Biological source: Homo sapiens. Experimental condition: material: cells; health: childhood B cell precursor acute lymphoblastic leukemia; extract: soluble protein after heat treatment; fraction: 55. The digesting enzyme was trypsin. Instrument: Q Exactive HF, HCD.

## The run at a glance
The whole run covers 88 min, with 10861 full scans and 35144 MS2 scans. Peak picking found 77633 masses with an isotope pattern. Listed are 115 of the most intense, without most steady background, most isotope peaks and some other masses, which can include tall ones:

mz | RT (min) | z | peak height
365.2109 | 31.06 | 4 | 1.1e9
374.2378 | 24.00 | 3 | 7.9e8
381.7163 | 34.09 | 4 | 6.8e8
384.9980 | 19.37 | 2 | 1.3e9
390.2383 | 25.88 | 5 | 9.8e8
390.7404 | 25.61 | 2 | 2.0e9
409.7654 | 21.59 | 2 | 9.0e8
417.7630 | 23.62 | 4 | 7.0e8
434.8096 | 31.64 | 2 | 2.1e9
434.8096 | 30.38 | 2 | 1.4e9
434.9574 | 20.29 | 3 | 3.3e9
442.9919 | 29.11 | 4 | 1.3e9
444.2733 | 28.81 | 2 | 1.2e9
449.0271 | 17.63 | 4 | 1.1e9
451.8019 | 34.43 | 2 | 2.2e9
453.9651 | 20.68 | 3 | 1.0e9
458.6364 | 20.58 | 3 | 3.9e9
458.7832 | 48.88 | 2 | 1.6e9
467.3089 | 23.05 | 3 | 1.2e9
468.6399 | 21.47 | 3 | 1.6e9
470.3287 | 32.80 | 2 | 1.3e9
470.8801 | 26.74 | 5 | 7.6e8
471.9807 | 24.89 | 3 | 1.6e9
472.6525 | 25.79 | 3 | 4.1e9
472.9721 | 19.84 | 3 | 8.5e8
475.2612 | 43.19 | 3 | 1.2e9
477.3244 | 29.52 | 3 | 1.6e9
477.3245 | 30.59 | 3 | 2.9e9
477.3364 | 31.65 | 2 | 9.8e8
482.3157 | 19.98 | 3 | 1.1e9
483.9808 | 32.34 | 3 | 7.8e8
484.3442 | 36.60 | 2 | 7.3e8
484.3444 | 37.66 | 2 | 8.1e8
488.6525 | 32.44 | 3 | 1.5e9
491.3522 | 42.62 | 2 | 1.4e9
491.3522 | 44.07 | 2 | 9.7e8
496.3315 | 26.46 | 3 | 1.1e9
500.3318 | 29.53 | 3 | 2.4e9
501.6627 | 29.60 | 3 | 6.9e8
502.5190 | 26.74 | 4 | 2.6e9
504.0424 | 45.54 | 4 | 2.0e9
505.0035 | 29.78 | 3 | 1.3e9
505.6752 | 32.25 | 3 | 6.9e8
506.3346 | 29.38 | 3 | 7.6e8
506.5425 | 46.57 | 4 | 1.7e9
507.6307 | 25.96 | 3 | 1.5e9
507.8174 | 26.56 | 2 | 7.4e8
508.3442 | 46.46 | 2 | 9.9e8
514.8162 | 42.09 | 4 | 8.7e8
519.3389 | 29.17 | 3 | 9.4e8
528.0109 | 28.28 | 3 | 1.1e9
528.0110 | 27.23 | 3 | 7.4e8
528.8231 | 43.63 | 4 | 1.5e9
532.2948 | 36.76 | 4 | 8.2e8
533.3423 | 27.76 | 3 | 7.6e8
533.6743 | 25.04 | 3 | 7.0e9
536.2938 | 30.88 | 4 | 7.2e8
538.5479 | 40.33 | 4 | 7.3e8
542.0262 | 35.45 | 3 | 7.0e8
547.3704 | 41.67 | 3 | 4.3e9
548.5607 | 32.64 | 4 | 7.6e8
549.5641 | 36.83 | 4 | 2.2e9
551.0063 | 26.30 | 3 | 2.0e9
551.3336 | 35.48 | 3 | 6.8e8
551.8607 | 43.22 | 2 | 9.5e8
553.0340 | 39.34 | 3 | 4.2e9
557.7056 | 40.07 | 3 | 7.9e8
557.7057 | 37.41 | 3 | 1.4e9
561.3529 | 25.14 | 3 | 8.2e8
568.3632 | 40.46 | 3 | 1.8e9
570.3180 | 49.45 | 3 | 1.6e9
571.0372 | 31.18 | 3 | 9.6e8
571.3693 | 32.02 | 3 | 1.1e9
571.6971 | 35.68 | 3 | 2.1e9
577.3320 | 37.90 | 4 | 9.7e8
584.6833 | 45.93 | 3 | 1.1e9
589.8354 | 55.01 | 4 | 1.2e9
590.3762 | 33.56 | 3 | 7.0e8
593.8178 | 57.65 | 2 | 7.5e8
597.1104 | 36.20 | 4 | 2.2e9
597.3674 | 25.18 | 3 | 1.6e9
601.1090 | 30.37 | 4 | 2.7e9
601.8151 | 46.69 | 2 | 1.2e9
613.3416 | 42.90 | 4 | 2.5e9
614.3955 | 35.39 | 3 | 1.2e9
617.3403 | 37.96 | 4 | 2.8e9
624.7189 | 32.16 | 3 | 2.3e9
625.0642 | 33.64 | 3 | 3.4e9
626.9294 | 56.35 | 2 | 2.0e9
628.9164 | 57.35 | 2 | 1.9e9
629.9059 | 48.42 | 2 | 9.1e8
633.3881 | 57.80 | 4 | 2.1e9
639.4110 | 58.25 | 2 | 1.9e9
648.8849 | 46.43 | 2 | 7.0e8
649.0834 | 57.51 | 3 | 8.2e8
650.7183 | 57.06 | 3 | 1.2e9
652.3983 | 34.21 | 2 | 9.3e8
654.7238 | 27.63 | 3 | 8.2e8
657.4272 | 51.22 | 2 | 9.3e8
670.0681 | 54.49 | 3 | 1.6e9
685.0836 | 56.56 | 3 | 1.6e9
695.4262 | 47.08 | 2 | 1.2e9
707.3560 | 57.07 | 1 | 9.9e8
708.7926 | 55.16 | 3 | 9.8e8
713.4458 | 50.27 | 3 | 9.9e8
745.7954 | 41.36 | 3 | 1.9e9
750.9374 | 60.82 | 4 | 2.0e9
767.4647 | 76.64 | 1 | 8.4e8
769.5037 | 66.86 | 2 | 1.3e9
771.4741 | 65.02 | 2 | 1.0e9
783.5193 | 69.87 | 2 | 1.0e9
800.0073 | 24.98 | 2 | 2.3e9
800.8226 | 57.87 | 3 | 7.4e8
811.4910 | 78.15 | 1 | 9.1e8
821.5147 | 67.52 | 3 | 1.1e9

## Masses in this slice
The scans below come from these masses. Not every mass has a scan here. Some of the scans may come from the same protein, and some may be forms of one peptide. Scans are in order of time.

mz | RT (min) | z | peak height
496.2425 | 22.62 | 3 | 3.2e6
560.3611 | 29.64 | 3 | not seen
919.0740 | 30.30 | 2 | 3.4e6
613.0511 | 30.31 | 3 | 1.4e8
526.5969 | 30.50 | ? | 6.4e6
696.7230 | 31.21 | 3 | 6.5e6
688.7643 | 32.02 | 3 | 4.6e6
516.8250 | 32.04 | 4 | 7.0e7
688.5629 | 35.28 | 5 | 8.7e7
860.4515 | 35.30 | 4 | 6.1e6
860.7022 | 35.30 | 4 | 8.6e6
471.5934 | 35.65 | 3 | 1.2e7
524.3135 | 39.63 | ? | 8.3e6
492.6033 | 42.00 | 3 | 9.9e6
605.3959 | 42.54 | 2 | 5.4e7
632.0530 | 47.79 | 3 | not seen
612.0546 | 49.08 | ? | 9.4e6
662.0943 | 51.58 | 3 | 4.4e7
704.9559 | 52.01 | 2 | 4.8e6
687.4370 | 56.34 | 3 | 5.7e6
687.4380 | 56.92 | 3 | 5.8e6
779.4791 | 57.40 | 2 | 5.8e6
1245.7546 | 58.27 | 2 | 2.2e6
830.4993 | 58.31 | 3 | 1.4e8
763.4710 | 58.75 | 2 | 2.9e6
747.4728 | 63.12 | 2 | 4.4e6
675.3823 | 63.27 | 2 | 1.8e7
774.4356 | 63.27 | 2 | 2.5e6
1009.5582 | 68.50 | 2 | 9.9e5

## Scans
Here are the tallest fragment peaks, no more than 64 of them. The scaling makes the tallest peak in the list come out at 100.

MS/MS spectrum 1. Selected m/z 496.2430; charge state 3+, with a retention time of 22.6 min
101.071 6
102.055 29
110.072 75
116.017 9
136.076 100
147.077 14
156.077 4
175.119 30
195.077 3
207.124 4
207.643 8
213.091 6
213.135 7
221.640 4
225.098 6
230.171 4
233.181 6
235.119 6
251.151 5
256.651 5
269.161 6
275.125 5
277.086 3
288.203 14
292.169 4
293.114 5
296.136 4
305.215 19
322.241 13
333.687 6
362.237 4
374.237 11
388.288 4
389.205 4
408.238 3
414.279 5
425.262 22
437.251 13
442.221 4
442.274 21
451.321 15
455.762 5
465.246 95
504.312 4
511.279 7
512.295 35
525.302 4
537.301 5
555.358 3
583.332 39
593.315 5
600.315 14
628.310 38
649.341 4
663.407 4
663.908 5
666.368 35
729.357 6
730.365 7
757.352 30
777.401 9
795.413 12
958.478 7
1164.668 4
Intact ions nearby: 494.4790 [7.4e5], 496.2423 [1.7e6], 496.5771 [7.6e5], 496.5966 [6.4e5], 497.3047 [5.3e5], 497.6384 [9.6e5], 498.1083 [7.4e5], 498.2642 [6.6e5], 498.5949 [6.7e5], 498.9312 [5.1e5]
Assignment: [TMTpro]-C[Carbamidomethyl]YEM[Oxidation]ASHLR (very strong, 99%)
Protein: Profilin-1 (PFN1, P07737)
Fragment ions: 102.055: Imm-E, 110.072: Imm-H, 136.076: Imm-Y, 175.119: y1, 213.135: y3++, 225.098: SH internal, 251.151: HL internal, 256.651: y4++, 277.086: EM[Oxidation] internal, 288.203: y2, 292.169: y5++, 293.114: YE internal, 296.136: ASH internal, 305.215: cleaved tag, 408.238: y3-NH3, 425.262: y3, 437.251: a1, 465.246: b1, 512.295: y4, 583.332: y5, 600.315: a2, 628.310: b2, 666.368: y6-CH4SO, 729.357: a3, 730.365: y6, 757.352: b3, 795.413: y7-CH4SO, 958.478: y8-CH4SO

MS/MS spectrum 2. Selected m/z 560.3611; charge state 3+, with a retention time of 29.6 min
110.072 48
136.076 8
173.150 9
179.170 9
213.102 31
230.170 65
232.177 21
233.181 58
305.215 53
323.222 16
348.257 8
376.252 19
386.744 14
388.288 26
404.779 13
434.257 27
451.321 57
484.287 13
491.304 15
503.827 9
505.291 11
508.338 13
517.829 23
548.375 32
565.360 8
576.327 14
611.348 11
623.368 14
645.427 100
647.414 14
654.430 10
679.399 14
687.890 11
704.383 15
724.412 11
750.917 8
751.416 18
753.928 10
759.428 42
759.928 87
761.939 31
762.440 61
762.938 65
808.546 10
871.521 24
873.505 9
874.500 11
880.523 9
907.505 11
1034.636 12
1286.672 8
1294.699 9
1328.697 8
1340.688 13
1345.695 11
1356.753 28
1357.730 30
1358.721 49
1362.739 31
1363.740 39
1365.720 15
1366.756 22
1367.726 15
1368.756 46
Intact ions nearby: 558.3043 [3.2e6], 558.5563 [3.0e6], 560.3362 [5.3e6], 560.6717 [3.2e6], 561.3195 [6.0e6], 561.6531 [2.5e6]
Assignment: [TMTpro]-AK[TMTpro]EPPPK[TMTpro] (weak, 60%)
Fragment ions: 305.215: cleaved tag, 348.257: a1, 376.252: b1, 404.779: b2++, 451.321: y1, 517.829: b4++, 548.375: y2, 645.427: y3, 808.546: b2, 871.521: y5

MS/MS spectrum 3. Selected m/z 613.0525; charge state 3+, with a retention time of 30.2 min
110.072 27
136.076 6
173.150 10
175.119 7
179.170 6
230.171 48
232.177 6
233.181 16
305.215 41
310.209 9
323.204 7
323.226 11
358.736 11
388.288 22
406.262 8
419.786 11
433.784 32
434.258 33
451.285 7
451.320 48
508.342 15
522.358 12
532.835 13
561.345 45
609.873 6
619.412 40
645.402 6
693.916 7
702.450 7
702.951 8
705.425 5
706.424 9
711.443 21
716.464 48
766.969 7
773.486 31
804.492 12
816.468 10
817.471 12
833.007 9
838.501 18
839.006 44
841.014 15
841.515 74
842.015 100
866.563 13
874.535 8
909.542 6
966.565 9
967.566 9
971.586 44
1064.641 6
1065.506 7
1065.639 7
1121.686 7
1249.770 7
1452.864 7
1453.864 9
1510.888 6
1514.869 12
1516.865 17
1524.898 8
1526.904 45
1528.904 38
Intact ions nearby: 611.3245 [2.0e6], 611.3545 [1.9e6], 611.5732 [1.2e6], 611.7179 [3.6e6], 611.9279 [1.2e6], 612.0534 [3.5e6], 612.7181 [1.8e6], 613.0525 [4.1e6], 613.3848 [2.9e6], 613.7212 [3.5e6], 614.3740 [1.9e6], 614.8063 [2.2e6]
Assignment: [TMTpro]-EK[TMTpro]PTGPPAK[TMTpro] (very strong, 99%)
Protein: Allograft inflammatory factor 1 (AIF1, P55008)
Fragment ions: 305.215: cleaved tag, 310.209: y3++, 358.736: y4++, 406.262: a1, 433.784: b2++, 434.258: b1, 451.320: y1, 522.358: y2, 532.835: b4++, 561.345: b5++, 609.873: b6++, 619.412: y3, 693.916: b8++, 702.450: y8++, 702.951: y8++ isotope, 716.464: y4, 773.486: y5, 866.563: b2, 874.535: y6, 971.586: y7, 1121.686: b5

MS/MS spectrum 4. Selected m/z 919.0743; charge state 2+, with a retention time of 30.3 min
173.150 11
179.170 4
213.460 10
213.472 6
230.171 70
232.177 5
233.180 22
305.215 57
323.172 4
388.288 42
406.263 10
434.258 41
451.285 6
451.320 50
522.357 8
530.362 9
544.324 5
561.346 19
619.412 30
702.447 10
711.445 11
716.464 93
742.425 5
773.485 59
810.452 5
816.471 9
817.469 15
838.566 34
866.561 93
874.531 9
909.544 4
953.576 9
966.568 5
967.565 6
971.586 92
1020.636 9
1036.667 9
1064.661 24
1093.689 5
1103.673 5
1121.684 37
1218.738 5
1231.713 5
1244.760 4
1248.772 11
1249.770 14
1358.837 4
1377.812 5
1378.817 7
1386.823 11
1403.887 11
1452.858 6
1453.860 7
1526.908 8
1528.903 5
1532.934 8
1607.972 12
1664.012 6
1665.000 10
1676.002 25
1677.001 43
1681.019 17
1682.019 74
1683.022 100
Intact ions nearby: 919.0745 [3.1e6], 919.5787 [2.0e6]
Same neutral mass as scan 3, at another charge and at about the same time. Shared peaks include that scan's y1, y2, y3, y4, y5, y6, y7 and y8++.
Assignment: [TMTpro]-EK[TMTpro]PTGPPAK[TMTpro] (very strong, 99%)
Protein: Allograft inflammatory factor 1 (AIF1, P55008)
Fragment ions: 305.215: cleaved tag, 323.172: GPPA internal, 406.263: a1, 434.258: b1, 451.320: y1, 522.357: y2, 530.362: K[TMTpro]P internal, 561.346: b5++, 619.412: y3, 702.447: y8++, 716.464: y4, 773.485: y5, 838.566: a2, 866.561: b2, 874.531: y6, 953.576: y7-H2O, 971.586: y7, 1036.667: a4, 1064.661: b4, 1093.689: a5, 1103.673: b5-H2O, 1121.684: b5, 1218.738: b6, 1358.837: a8, 1386.823: b8, 1403.887: y8

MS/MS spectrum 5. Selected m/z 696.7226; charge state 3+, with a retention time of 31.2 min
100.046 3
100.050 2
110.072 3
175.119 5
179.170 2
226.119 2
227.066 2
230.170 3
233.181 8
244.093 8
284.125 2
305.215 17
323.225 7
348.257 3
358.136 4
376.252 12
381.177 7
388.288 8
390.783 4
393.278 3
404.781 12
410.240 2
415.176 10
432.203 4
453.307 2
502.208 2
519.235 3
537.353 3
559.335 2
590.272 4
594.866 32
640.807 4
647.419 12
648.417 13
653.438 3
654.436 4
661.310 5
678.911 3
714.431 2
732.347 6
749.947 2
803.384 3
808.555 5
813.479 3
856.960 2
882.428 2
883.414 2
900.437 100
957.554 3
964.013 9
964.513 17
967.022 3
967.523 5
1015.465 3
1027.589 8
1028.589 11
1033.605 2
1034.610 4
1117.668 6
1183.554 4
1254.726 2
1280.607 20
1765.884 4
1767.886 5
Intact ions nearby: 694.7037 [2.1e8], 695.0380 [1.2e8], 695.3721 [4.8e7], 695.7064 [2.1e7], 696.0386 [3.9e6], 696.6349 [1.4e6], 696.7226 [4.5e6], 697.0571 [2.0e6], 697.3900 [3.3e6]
Assignment: [TMTpro]-AK[TMTpro]PPADPAAAASPC[Carbamidomethyl]R (very strong, 99%)
Protein: Egl nine homolog 1 (EGLN1, Q9GZT9)
Fragment ions: 175.119: y1, 284.125: PAD internal, 305.215: cleaved tag, 348.257: a1, 376.252: b1, 381.177: PPAD internal, 404.781: b2++, 415.176: y3-NH3, 432.203: y3, 453.307: b3++, 502.208: y4-NH3, 519.235: y4, 537.353: b5++, 590.272: y5, 594.866: b6++, 640.807: y13++, 661.310: y6, 678.911: b8++, 714.431: b9++, 732.347: y7, 749.947: b10++, 803.384: y8, 808.555: b2, 856.960: y14++, 882.428: y9-H2O, 883.414: y9-NH3, 900.437: y9, 1015.465: y10, 1183.554: y12, 1280.607: y13

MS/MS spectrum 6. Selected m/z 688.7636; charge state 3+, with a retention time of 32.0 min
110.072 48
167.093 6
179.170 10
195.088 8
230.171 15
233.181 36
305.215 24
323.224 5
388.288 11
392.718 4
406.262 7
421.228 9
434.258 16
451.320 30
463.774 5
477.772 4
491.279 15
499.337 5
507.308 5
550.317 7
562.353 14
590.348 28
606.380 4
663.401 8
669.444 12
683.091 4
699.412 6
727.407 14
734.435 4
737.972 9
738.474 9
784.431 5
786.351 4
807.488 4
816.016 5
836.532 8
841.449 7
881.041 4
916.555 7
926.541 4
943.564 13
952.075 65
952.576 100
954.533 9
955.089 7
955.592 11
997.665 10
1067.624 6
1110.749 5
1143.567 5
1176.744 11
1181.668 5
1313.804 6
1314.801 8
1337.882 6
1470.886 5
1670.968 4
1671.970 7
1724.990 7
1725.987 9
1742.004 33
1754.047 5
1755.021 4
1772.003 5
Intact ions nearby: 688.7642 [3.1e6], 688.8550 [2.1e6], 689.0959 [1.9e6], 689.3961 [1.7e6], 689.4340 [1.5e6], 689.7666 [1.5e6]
Assignment: [TMTpro]-EGVHGGLINK[TMTpro]K[TMTpro] (very strong, 99%)
Protein: Profilin-1 (PFN1, P07737)
Fragment ions: 110.072: Imm-H, 305.215: cleaved tag, 392.718: b5++, 406.262: a1, 421.228: b6++, 434.258: b1, 451.320: y1, 477.772: b7++, 491.279: b2, 499.337: y3++, 562.353: a3, 590.348: b3, 669.444: y7++, 683.091: precursor-NH3+++, 699.412: a4, 727.407: b4, 737.972: y8++, 738.474: y8++ isotope, 784.431: b5, 807.488: b10++, 816.016: y10++, 841.449: b6, 926.541: a7, 954.533: b7, 997.665: y3, 1067.624: b8, 1110.749: y4, 1181.668: b9, 1337.882: y7

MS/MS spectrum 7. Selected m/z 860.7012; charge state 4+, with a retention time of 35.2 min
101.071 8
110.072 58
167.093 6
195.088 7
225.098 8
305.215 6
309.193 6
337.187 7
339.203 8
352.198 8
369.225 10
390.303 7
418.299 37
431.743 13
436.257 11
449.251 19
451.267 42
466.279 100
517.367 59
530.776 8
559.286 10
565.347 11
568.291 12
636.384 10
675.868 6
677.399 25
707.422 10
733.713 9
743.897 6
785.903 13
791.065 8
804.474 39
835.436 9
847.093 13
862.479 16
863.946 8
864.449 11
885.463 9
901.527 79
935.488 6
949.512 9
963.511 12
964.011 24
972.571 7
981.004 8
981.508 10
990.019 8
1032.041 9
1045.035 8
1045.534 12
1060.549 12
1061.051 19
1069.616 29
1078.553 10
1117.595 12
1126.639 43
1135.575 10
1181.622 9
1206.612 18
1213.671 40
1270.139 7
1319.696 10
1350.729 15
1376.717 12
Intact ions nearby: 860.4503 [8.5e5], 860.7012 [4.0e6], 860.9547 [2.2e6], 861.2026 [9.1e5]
Assignment: [TMTpro]-LVC[Carbamidomethyl]QGSEGALGHGVGPHQHSGPAPPAAVPPPR as its M+1 isotope (very strong, 98%)
Protein: Egl nine homolog 1 (EGLN1, Q9GZT9)
Fragment ions: 101.071: Imm-Q, 110.072: Imm-H, 167.093: GH-CO internal, 195.088: GH internal, 225.098: HS internal, 305.215: cleaved tag, 337.187: APPA internal, 339.203: PAAV internal, 352.198: y3-NH3, 369.225: y3, 390.303: a1, 418.299: b1, 436.257: PPAAV internal, 449.251: y4-NH3, 451.267: y9++, 466.279: y4, 517.367: b2, 565.347: y5, 636.384: y6, 675.868: y14++, 677.399: b3, 707.422: y7, 785.903: b13++, 804.474: y8, 835.436: b14++, 862.479: b5, 863.946: b15++, 864.449: b15++ isotope, 885.463: y18++, 901.527: y9, 949.512: b6, 963.511: y20++, 964.011: y20++ isotope, 972.571: y10, 981.004: b17++, 981.508: b17++ isotope, 1032.041: y21++, 1045.035: b18++, 1045.534: b18++ isotope, 1060.549: y22++, 1061.051: y22++ isotope, 1069.616: y11, 1078.553: b7, 1126.639: y12, 1135.575: b8, 1206.612: b9, 1213.671: y13, 1319.696: b10, 1350.729: y14, 1376.717: b11

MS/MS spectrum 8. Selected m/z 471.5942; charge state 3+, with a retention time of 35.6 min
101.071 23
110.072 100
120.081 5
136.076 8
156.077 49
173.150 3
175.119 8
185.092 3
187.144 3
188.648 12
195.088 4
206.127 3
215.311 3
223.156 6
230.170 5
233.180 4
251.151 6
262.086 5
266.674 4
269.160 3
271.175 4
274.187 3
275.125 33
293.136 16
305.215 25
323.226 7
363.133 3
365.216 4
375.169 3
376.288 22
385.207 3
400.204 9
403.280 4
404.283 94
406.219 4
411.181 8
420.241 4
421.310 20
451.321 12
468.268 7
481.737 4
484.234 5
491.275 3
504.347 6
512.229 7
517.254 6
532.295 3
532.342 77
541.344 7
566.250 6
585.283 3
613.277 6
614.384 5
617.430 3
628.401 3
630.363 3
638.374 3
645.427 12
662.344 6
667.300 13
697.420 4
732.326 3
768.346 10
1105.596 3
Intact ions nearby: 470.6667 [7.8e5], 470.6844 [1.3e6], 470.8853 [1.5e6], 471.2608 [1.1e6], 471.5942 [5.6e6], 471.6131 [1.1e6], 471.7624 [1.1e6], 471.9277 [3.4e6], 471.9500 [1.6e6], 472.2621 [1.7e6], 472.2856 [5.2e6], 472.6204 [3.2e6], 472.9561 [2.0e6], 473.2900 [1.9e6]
Assignment: [TMTpro]-VQLTTC[Carbamidomethyl]IHH (very strong, 99%)
Protein: Importin-7 (IPO7, O95373)
Fragment ions: 101.071: Imm-Q, 110.072: Imm-H, 156.077: y1, 223.156: IH-CO internal, 251.151: IH internal, 262.086: TC[Carbamidomethyl] internal, 275.125: y2-H2O, 293.136: y2, 305.215: cleaved tag, 363.133: TTC[Carbamidomethyl] internal, 375.169: TC[Carbamidomethyl]I internal, 376.288: a1, 404.283: b1, 406.219: y3, 411.181: C[Carbamidomethyl]IH internal, 504.347: a2, 512.229: TC[Carbamidomethyl]IH internal, 532.342: b2, 566.250: y4, 617.430: a3, 628.401: b3-NH3, 645.427: b3, 667.300: y5, 768.346: y6

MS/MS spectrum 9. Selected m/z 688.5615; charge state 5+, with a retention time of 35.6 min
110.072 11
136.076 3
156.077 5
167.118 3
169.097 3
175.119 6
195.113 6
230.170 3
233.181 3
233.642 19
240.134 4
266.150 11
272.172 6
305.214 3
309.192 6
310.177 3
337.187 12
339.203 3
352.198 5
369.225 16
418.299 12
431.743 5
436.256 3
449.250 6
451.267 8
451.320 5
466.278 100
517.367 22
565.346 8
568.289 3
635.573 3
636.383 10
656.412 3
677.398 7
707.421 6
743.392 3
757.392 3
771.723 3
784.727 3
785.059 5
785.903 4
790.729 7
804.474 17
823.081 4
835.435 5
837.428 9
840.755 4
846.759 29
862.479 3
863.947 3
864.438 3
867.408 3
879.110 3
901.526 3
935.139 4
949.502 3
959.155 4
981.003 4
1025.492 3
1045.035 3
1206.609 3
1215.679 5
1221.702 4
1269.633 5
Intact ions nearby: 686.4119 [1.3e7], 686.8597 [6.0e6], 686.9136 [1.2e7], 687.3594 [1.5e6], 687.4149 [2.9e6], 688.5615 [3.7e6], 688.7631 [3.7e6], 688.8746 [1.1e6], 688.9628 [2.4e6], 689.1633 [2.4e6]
Assignment: [TMTpro]-LVC[Carbamidomethyl]QGSEGALGHGVGPHQHSGPAPPAAVPPPR (very strong, 99%)
Protein: Egl nine homolog 1 (EGLN1, Q9GZT9)
Fragment ions: 110.072: Imm-H, 167.118: PP-CO internal, 169.097: PA internal, 175.119: y1, 195.113: PP internal, 233.642: y4++, 240.134: PAA internal, 266.150: PAP internal, 272.172: y2, 305.214: cleaved tag, 337.187: APPA internal, 339.203: PAAV internal, 352.198: y3-NH3, 369.225: y3, 418.299: b1, 436.256: PPAAV internal, 449.250: y4-NH3, 451.267: y9++, 466.278: y4, 517.367: b2, 565.346: y5, 636.383: y6, 677.398: b3, 707.421: y7, 757.392: b12++, 771.723: b20+++, 785.903: b13++, 790.729: b21+++, 804.474: y8, 823.081: b22+++, 835.435: b14++, 846.759: b23+++, 862.479: b5, 863.947: b15++, 879.110: b24+++, 901.526: y9, 935.139: b26+++, 949.502: b6, 981.003: b17++, 1045.035: b18++, 1206.609: b9, 1269.633: b23++

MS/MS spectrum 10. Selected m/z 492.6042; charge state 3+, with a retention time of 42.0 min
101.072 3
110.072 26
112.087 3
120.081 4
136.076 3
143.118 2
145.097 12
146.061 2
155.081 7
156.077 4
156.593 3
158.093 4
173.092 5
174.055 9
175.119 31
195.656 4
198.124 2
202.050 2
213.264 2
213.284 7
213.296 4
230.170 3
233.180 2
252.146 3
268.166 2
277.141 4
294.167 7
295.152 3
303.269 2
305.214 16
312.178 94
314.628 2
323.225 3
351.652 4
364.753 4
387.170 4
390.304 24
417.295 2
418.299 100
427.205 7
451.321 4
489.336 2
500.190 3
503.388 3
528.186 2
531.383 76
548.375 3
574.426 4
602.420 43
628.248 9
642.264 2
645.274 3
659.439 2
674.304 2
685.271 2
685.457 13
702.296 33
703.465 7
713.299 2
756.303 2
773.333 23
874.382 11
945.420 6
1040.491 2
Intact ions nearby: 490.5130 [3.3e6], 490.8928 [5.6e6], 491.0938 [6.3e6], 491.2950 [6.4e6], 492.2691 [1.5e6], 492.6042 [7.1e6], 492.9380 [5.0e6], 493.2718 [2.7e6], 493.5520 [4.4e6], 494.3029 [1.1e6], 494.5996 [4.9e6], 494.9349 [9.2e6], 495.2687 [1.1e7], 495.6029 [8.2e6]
Assignment: [TMTpro]-ILATAGW[Dioxidation]DHR (strong, 90%)
Protein: Guanine nucleotide-binding protein subunit beta-like protein 1 (GNB1L, Q9BYB4)
Fragment ions: 110.072: Imm-H, 112.087: Imm-R-NH3, 145.097: AT-CO internal, 155.081: AT-H2O internal, 156.593: y2++, 158.093: y1-NH3, 173.092: AT internal, 175.119: y1, 294.167: y2-H2O, 295.152: y2-NH3, 305.214: cleaved tag, 312.178: y2, 314.628: y4-NH3++, 351.652: y5++, 387.170: y6++, 390.304: a1, 418.299: b1, 427.205: y3, 503.388: a2, 528.186: GW[Dioxidation]DH internal, 531.383: b2, 574.426: a3, 602.420: b3, 628.248: y4-NH3, 645.274: y4, 685.271: y5-NH3, 685.457: b4-H2O, 702.296: y5, 703.465: b4, 756.303: y6-NH3, 773.333: y6, 874.382: y7, 945.420: y8, 1040.491: y9-H2O

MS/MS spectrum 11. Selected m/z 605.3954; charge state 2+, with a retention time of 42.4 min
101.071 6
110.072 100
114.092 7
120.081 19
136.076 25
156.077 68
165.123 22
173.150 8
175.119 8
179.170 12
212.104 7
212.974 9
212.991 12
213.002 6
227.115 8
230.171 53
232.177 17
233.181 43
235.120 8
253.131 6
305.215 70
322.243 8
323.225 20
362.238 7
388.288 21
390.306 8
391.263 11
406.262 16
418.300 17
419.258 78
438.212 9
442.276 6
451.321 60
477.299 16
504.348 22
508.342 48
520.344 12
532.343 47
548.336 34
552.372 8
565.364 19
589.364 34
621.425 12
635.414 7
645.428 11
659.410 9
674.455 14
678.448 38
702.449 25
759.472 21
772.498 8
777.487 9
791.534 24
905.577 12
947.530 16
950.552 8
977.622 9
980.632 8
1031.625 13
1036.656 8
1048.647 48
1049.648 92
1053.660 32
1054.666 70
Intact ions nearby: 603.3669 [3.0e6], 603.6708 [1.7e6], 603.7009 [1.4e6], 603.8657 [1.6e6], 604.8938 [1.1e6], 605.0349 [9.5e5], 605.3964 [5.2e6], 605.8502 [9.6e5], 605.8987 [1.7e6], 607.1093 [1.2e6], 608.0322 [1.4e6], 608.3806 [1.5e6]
Assignment: unidentified

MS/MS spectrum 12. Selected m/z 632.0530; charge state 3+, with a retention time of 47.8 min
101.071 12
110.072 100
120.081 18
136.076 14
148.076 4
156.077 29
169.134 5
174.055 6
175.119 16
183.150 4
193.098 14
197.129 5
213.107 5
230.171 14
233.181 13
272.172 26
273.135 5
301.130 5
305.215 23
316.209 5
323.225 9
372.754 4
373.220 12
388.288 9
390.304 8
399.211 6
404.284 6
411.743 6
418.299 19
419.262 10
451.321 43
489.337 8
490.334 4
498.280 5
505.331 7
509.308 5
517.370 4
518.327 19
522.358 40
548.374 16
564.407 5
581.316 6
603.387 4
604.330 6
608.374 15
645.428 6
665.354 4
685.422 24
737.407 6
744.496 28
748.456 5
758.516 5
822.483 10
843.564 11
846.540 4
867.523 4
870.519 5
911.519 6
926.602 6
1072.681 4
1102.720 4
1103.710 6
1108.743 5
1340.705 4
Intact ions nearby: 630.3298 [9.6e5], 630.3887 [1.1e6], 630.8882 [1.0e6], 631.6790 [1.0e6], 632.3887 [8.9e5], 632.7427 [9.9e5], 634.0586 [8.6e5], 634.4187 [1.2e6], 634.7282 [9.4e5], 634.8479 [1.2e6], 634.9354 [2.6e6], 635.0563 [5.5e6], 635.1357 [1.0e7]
Assignment: [TMTpro]-NVLLVTQHYAK[TMTpro] (very strong, 99%)
Protein: Tyrosine-protein kinase SYK (SYK, P43405)
Fragment ions: 101.071: Imm-Q, 110.072: Imm-H, 136.076: Imm-Y, 273.135: HY-CO internal, 301.130: HY internal, 305.215: cleaved tag, 411.743: y4++, 419.262: b1, 451.321: y1, 490.334: a2, 505.331: y2-NH3, 518.327: b2, 522.358: y2, 685.422: y3, 744.496: b4, 822.483: y4, 843.564: b5, 926.602: b6-H2O, 1072.681: b7

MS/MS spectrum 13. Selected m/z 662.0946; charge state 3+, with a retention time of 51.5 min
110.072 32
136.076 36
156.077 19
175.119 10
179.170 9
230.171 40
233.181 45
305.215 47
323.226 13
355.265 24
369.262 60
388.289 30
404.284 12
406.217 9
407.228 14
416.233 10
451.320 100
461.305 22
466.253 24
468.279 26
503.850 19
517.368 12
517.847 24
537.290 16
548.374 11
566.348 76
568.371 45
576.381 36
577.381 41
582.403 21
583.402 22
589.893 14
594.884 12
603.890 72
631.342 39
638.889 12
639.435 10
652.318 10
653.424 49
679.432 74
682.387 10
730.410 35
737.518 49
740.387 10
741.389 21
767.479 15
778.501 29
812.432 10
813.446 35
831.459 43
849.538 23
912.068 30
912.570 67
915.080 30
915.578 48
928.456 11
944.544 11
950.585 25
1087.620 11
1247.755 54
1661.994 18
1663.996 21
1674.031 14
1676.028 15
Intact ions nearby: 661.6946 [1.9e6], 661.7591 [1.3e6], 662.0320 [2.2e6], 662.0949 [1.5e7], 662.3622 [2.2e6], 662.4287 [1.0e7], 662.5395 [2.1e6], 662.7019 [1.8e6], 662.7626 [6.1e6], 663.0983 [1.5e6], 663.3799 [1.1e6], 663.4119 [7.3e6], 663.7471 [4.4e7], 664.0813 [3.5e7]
Assignment: [TMTpro]-K[TMTpro]PSLTAVIDK[TMTpro] (very strong, 99%)
Protein: Mediator of RNA polymerase II transcription subunit 1 (MED1, Q15648)
Fragment ions: 305.215: cleaved tag, 369.262: b1++, 451.320: y1, 461.305: b3++, 517.847: b4++, 566.348: y2, 568.371: b5++, 594.884: b6-H2O++, 603.890: b6++, 653.424: b7++, 679.432: y3, 737.518: b1, 767.479: b9++, 778.501: y4, 849.538: y5, 950.585: y6, 1247.755: y9

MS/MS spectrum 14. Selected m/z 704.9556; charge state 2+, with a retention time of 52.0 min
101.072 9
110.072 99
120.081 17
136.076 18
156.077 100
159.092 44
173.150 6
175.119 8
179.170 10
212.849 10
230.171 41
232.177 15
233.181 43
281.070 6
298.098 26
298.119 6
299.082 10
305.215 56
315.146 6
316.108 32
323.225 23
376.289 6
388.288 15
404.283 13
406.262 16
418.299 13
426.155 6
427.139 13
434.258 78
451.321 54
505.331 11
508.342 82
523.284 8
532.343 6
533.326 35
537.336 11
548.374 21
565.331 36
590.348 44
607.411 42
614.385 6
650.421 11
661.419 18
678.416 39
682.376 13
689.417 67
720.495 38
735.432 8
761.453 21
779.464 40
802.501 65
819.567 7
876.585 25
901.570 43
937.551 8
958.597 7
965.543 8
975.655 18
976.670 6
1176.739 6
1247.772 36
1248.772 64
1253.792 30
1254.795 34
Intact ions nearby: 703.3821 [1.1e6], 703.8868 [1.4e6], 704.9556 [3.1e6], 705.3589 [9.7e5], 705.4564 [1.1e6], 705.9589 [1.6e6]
Assignment: [TMTpro]-EVGVLVGK[TMTpro] (very strong, 99%)
Protein: Profilin-1 (PFN1, P07737)
Fragment ions: 305.215: cleaved tag, 406.262: a1, 434.258: b1, 451.321: y1, 505.331: a2, 508.342: y2, 533.326: b2, 590.348: b3, 607.411: y3, 661.419: a4, 689.417: b4, 720.495: y4, 802.501: b5, 819.567: y5, 876.585: y6, 901.570: b6, 958.597: b7, 975.655: y7

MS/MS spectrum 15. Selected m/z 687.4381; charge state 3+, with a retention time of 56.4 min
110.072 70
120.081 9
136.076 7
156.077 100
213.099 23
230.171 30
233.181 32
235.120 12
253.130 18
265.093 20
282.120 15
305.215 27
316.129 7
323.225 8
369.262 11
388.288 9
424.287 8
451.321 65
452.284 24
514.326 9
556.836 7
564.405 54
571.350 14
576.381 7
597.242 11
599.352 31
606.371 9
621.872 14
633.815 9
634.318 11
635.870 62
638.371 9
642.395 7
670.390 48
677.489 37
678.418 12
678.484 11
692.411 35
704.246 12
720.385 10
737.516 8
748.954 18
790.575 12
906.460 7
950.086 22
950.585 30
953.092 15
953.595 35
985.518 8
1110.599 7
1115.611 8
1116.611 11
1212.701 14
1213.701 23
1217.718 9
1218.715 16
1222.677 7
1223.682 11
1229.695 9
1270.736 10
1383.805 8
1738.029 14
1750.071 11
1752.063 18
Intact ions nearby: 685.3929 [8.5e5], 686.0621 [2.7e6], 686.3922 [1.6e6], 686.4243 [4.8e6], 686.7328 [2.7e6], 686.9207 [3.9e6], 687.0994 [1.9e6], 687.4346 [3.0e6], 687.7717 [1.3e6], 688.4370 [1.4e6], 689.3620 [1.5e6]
Assignment: [TMTpro]-K[TMTpro]FE[Methyl]NEIILK[TMTpro] (strong, 85%)
Protein: Dedicator of cytokinesis protein 2 (DOCK2, Q92608)
Fragment ions: 120.081: Imm-F, 305.215: cleaved tag, 369.262: b1++, 451.321: y1, 514.326: b3++, 564.405: y2, 571.350: b4++, 635.870: b5++, 677.489: y3, 692.411: b6++, 737.516: b1, 748.954: b7++, 790.575: y4, 1270.736: b5, 1383.805: b6

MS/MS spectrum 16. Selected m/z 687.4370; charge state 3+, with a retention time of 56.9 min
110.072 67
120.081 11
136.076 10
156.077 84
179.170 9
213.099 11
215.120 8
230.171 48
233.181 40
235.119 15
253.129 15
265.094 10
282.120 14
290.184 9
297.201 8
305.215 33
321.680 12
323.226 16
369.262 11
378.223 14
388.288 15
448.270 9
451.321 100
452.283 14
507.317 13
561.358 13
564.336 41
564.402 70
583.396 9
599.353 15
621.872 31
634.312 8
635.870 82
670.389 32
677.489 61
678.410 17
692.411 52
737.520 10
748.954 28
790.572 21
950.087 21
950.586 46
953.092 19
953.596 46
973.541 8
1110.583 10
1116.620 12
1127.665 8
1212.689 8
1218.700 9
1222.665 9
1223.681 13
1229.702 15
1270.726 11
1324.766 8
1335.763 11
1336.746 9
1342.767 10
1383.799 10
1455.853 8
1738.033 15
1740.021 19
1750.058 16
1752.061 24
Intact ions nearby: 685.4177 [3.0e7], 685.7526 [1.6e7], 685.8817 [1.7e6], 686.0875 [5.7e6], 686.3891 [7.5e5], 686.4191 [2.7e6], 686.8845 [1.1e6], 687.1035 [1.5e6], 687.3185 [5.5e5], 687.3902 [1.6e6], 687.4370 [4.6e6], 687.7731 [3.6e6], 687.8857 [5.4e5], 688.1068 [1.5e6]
Same precursor as scan 15. A modification may sit on another residue here, which would move the fragments between the two sites. Shared peaks include that scan's b5++, b6, b6++, b7++, y1, y2, y3 and y4.
Assignment: [TMTpro]-K[TMTpro]FENE[Methyl]IILK[TMTpro] (strong, 90%)
Protein: Dedicator of cytokinesis protein 2 (DOCK2, Q92608)
Fragment ions: 120.081: Imm-F, 305.215: cleaved tag, 369.262: b1++, 451.321: y1, 507.317: b3++, 564.336: b4++, 564.402: y2, 635.870: b5++, 677.489: y3, 692.411: b6++, 737.520: b1, 748.954: b7++, 790.572: y4, 1127.665: b4, 1270.726: b5, 1383.799: b6

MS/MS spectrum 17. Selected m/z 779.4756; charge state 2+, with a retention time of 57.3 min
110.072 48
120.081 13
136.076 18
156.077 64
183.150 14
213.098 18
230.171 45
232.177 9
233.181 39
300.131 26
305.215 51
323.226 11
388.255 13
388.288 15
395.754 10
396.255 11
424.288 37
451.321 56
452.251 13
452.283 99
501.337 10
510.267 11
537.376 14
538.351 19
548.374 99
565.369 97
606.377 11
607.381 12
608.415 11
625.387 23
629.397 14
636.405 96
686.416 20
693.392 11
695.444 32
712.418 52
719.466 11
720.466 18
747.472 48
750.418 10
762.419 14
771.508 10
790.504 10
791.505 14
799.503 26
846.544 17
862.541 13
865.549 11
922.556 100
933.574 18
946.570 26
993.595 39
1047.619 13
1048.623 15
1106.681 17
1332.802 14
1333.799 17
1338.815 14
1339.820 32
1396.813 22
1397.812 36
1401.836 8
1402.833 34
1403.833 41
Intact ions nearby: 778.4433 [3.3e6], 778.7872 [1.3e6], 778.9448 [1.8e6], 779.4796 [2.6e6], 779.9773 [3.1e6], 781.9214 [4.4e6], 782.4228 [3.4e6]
Assignment: [TMTpro]-M[Oxidation]LQGIFPK[TMTpro] (strong, 90%)
Protein: Dedicator of cytokinesis protein 2 (DOCK2, Q92608)
Fragment ions: 120.081: Imm-F, 305.215: cleaved tag, 396.255: y4-NH3++, 451.321: y1, 452.251: b1, 501.337: b2-CH4SO, 548.374: y2, 629.397: b3-CH4SO, 686.416: b4-CH4SO, 693.392: b3, 695.444: y3, 747.472: precursor-CH4SO++, 750.418: b4, 791.505: y4-NH3, 799.503: b5-CH4SO, 865.549: y5, 946.570: b6-CH4SO, 1106.681: y7

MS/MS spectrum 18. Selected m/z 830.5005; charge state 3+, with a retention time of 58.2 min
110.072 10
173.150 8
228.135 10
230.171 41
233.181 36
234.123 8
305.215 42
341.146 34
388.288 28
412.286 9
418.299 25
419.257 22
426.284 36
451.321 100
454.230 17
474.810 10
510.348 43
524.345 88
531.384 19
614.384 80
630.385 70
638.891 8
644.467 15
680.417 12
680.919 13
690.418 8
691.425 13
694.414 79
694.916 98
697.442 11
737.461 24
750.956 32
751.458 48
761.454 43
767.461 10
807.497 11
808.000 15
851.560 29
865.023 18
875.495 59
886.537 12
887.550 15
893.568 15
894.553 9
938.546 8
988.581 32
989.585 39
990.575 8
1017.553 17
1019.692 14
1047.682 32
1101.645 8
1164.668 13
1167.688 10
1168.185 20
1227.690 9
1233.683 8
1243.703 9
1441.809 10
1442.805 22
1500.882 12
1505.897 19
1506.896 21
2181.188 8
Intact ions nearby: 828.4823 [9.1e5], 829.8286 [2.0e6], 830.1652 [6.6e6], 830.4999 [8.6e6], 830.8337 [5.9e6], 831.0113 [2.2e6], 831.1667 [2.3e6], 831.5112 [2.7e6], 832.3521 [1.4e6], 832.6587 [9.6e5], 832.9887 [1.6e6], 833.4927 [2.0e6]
Assignment: [TMTpro]-NK[TMTpro]PVPDQIINFYK[TMTpro] as its M+1 isotope (very strong, 99%)
Protein: Dedicator of cytokinesis protein 2 (DOCK2, Q92608)
Fragment ions: 228.135: IN internal, 305.215: cleaved tag, 341.146: PDQ internal, 419.257: b1, 426.284: b2++, 451.321: y1, 454.230: PDQI internal, 474.810: b3++, 524.345: b4++, 614.384: y2, 630.385: b6++, 694.414: b7++, 694.916: b7++ isotope, 750.956: b8++, 751.458: b8++ isotope, 761.454: y3, 807.497: b9++, 808.000: b9++ isotope, 851.560: b2, 875.495: y4, 988.581: y5, 989.585: y5 isotope, 1019.692: a4, 1047.682: b4, 1441.809: y9, 1442.805: y9 isotope

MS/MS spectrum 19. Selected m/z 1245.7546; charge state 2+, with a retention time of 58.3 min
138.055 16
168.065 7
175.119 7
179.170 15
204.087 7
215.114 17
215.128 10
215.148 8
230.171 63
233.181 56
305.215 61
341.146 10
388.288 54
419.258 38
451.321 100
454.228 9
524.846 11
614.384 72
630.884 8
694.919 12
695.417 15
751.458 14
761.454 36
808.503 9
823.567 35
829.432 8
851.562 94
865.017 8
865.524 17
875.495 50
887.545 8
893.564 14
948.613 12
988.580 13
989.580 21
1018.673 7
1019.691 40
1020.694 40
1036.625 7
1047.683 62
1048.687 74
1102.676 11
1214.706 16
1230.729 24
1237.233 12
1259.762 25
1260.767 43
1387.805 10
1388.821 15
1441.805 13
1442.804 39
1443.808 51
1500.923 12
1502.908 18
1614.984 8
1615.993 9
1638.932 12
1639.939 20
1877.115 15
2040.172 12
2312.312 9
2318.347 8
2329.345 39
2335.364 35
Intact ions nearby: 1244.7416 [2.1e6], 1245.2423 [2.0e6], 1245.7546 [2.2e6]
Assignment: [TMTpro]-NK[TMTpro]PVPDQ[Deamidated]IINFYK[TMTpro] as its M+1 isotope (strong, 85%)
Protein: Dedicator of cytokinesis protein 2 (DOCK2, Q92608)
Fragment ions: 305.215: cleaved tag, 419.258: b1, 451.321: y1, 614.384: y2, 761.454: y3, 823.567: a2, 851.562: b2, 865.017: b10++, 865.524: b10++ isotope, 875.495: y4, 948.613: b3, 988.580: y5, 989.580: y5 isotope, 1019.691: a4, 1020.694: a4 isotope, 1047.683: b4, 1048.687: b4 isotope, 1259.762: b6, 1260.767: b6 isotope, 1388.821: b7, 1442.804: y9, 1443.808: y9 isotope, 1614.984: b9, 1615.993: b9 isotope

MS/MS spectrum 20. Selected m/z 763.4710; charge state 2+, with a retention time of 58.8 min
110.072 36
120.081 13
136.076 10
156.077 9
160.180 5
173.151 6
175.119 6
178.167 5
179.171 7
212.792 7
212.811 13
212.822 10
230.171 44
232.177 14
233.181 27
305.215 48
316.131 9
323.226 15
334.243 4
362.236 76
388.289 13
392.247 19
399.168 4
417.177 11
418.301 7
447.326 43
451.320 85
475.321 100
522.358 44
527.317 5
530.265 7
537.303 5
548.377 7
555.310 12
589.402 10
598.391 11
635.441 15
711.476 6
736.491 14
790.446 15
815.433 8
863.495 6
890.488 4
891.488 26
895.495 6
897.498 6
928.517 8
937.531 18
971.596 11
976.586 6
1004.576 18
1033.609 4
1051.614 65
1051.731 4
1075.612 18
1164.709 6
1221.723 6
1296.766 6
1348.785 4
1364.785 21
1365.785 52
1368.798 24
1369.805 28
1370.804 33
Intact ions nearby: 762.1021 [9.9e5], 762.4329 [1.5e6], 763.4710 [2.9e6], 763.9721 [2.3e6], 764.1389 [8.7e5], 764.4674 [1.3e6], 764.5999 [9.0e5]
Assignment: [TMTpro]-GLPW[Dioxidation]TLAK[TMTpro] (strong, 90%)
Protein: Oxaloacetate tautomerase FAHD1, mitochondrial (FAHD1, Q6P587)
Fragment ions: 305.215: cleaved tag, 316.131: PW[Dioxidation] internal, 334.243: a1, 362.236: b1, 399.168: PW[Dioxidation]T-H2O internal, 417.177: PW[Dioxidation]T internal, 447.326: a2, 451.320: y1, 475.321: b2, 522.358: y2, 530.265: LPW[Dioxidation]T internal, 635.441: y3, 736.491: y4, 790.446: b4, 863.495: a5, 891.488: b5, 937.531: y5-NH3, 976.586: a6, 1004.576: b6, 1033.609: y6-H2O, 1051.614: y6, 1075.612: b7

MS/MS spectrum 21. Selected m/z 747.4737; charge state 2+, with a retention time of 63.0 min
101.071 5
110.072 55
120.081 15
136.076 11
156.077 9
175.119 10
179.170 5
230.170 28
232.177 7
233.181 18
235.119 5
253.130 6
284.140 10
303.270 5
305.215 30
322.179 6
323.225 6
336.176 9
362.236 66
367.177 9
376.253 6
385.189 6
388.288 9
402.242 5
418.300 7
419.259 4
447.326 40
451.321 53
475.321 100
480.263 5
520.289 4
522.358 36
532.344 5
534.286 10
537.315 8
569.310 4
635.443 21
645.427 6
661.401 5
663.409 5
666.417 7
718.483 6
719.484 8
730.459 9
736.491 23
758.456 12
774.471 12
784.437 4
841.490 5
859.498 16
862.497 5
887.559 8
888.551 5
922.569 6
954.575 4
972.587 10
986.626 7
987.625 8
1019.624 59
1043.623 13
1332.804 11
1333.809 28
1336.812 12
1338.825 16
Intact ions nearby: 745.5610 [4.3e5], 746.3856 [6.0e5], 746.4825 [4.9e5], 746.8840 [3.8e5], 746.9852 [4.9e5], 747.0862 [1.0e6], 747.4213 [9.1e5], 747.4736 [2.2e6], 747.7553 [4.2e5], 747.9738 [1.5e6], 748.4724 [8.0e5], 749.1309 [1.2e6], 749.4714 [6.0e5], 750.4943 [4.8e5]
Relative to scan 20, the neutral mass is about 31.99 Da lighter. Shared peaks include scan 20's b1, b2, y1, y2, y3 and y4. Shifted by that mass: scan 20's b4 to 758.456, b5 to 859.498, b6 to 972.587, b7 to 1043.623, y6 to 1019.624.
Assignment: [TMTpro]-GLPWTLAK[TMTpro] (very strong, 99%)
Protein: Oxaloacetate tautomerase FAHD1, mitochondrial (FAHD1, Q6P587)
Fragment ions: 284.140: PW internal, 305.215: cleaved tag, 362.236: b1, 367.177: PWT-H2O internal, 385.189: PWT internal, 447.326: a2, 451.321: y1, 475.321: b2, 522.358: y2, 569.310: PWTLA internal, 635.443: y3, 718.483: y4-H2O, 730.459: a4, 736.491: y4, 758.456: b4, 841.490: b5-H2O, 859.498: b5, 922.569: y5, 954.575: b6-H2O, 972.587: b6, 1019.624: y6, 1043.623: b7

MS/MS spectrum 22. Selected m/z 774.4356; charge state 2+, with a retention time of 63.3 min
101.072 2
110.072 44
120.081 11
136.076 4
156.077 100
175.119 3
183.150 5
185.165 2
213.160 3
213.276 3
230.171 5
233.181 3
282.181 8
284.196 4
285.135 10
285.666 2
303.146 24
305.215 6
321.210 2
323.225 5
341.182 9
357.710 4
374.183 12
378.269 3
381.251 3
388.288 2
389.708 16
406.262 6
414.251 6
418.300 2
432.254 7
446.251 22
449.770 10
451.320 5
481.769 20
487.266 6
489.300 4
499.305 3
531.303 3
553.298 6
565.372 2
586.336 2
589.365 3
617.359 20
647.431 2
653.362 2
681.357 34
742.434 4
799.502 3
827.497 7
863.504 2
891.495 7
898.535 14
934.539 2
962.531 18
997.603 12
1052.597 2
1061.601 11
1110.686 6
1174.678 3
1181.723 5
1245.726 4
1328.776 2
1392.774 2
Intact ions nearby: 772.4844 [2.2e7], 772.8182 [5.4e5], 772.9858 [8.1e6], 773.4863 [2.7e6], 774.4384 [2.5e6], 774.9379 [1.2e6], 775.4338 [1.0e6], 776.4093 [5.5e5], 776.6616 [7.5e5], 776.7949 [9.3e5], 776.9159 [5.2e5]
Assignment: [TMTpro]-TM[Oxidation]QPLAVLAFH (very strong, 99%)
Protein: Guanine nucleotide-binding protein subunit beta-like protein 1 (GNB1L, Q9BYB4)
Fragment ions: 101.072: Imm-Q, 110.072: Imm-H, 120.081: Imm-F, 156.077: y1, 185.165: VL-CO internal, 213.160: VL internal, 282.181: PLA internal, 284.196: LAV internal, 285.135: y2-H2O, 303.146: y2, 305.215: cleaved tag, 374.183: y3, 378.269: a1, 381.251: PLAV internal, 406.262: b1, 487.266: y4, 489.300: b2-CH4SO, 553.298: b2, 565.372: PLAVLA internal, 586.336: y5, 617.359: b3-CH4SO, 653.362: a3, 681.357: b3, 742.434: precursor-CH4SO++, 827.497: b5-CH4SO, 863.504: a5, 891.495: b5, 898.535: b6-CH4SO, 934.539: a6, 962.531: b6, 997.603: b7-CH4SO, 1061.601: b7, 1110.686: b8-CH4SO, 1174.678: b8, 1181.723: b9-CH4SO, 1245.726: b9

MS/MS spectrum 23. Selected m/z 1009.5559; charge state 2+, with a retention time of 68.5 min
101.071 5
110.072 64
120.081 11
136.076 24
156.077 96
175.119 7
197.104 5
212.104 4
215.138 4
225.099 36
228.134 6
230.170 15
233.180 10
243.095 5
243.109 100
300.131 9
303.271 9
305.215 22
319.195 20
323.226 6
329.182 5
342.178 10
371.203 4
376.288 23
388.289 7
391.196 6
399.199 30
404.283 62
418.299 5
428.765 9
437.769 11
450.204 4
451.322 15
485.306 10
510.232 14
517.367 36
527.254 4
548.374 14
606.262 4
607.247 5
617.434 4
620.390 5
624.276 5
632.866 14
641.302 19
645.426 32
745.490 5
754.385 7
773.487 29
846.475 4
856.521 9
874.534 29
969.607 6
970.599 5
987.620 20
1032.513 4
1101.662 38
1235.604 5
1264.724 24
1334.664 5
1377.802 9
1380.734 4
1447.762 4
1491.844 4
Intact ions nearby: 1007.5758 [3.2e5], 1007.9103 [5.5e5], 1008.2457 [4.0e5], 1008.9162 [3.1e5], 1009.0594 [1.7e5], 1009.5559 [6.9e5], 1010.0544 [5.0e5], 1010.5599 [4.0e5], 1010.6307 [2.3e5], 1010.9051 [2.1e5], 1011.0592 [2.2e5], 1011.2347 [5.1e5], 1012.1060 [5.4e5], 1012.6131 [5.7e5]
Assignment: [TMTpro]-VLQQTLNYINQGVSH (very strong, 99%)
Protein: Importin-7 (IPO7, O95373)
Fragment ions: 101.071: Imm-Q, 110.072: Imm-H, 136.076: Imm-Y, 156.077: y1, 215.138: TL internal, 225.099: y2-H2O, 228.134: LN internal, 243.109: y2, 300.131: NQG internal, 305.215: cleaved tag, 329.182: TLN internal, 342.178: y3, 376.288: a1, 391.196: LNY internal, 399.199: y4, 404.283: b1, 510.232: y5-NH3, 517.367: b2, 527.254: y5, 617.434: a3, 624.276: y6-NH3, 641.302: y6, 645.426: b3, 745.490: a4, 754.385: y7, 773.487: b4, 856.521: b5-H2O, 874.534: b5, 969.607: b6-H2O, 970.599: b6-NH3, 987.620: b6, 1101.662: b7, 1264.724: b8, 1377.802: b9, 1491.844: b10

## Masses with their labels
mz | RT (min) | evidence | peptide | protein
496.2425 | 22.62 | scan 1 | [TMTpro]-C[Carbamidomethyl]YEM[Oxidation]ASHLR | PFN1
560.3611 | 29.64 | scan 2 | [TMTpro]-AK[TMTpro]EPPPK[TMTpro] (uncertain) | -
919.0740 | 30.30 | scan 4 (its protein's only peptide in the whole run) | [TMTpro]-EK[TMTpro]PTGPPAK[TMTpro] | AIF1 (rests on one peptide)
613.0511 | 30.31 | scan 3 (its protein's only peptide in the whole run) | [TMTpro]-EK[TMTpro]PTGPPAK[TMTpro] | AIF1 (rests on one peptide)
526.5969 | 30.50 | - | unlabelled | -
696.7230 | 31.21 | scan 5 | [TMTpro]-AK[TMTpro]PPADPAAAASPC[Carbamidomethyl]R | EGLN1
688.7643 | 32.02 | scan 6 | [TMTpro]-EGVHGGLINK[TMTpro]K[TMTpro] | PFN1
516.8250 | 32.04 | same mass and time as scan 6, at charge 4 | [TMTpro]-EGVHGGLINK[TMTpro]K[TMTpro] | PFN1
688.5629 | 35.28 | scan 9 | [TMTpro]-LVC[Carbamidomethyl]QGSEGALGHGVGPHQHSGPAPPAAVPPPR | EGLN1
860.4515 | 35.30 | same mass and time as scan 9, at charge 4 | [TMTpro]-LVC[Carbamidomethyl]QGSEGALGHGVGPHQHSGPAPPAAVPPPR | EGLN1
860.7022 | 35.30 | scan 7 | [TMTpro]-LVC[Carbamidomethyl]QGSEGALGHGVGPHQHSGPAPPAAVPPPR as its M+1 isotope | EGLN1
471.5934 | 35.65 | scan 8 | [TMTpro]-VQLTTC[Carbamidomethyl]IHH | IPO7
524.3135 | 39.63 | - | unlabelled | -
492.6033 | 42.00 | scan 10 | [TMTpro]-ILATAGW[Dioxidation]DHR | GNB1L
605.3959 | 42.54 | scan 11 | unlabelled | -
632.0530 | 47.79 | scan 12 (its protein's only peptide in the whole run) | [TMTpro]-NVLLVTQHYAK[TMTpro] | SYK (rests on one peptide)
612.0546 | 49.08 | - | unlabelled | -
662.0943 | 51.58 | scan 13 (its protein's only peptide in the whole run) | [TMTpro]-K[TMTpro]PSLTAVIDK[TMTpro] | MED1 (rests on one peptide)
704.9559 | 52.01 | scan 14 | [TMTpro]-EVGVLVGK[TMTpro] | PFN1
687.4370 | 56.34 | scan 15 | [TMTpro]-K[TMTpro]FE[Methyl]NEIILK[TMTpro] | DOCK2
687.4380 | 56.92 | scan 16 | [TMTpro]-K[TMTpro]FENE[Methyl]IILK[TMTpro] | DOCK2
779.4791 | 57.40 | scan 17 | [TMTpro]-M[Oxidation]LQGIFPK[TMTpro] | DOCK2
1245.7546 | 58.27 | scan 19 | [TMTpro]-NK[TMTpro]PVPDQ[Deamidated]IINFYK[TMTpro] as its M+1 isotope | DOCK2
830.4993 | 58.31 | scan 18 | [TMTpro]-NK[TMTpro]PVPDQIINFYK[TMTpro] as its M+1 isotope | DOCK2
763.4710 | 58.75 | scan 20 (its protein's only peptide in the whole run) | [TMTpro]-GLPW[Dioxidation]TLAK[TMTpro] | FAHD1 (rests on one peptide)
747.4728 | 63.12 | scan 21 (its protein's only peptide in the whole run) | [TMTpro]-GLPWTLAK[TMTpro] | FAHD1 (rests on one peptide)
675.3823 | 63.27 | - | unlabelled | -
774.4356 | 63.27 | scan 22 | [TMTpro]-TM[Oxidation]QPLAVLAFH | GNB1L
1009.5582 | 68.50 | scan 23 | [TMTpro]-VLQQTLNYINQGVSH | IPO7

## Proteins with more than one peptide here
- Scans 1, 6 and 14: 3 peptides of Profilin-1 (PFN1, P07737). These scans cover residues 47-54 and 117-136 of its 140 residues.
- Scans 5, 7 and 9: 2 peptides of Egl nine homolog 1 (EGLN1, Q9GZT9). These scans cover residues 56-87 and 114-128 of its 426 residues.
- Scans 8 and 23: 2 peptides of Importin-7 (IPO7, O95373). These scans cover residues 108-116 and 321-335 of its 1038 residues.
- Scans 10 and 22: 2 peptides of Guanine nucleotide-binding protein subunit beta-like protein 1 (GNB1L, Q9BYB4). These scans cover residues 267-276 and 284-294 of its 327 residues.
- Scans 15, 16, 17, 18 and 19: 3 peptides of Dedicator of cytokinesis protein 2 (DOCK2, Q92608). These scans cover residues 54-61, 1127-1135 and 1423-1435 of its 1830 residues.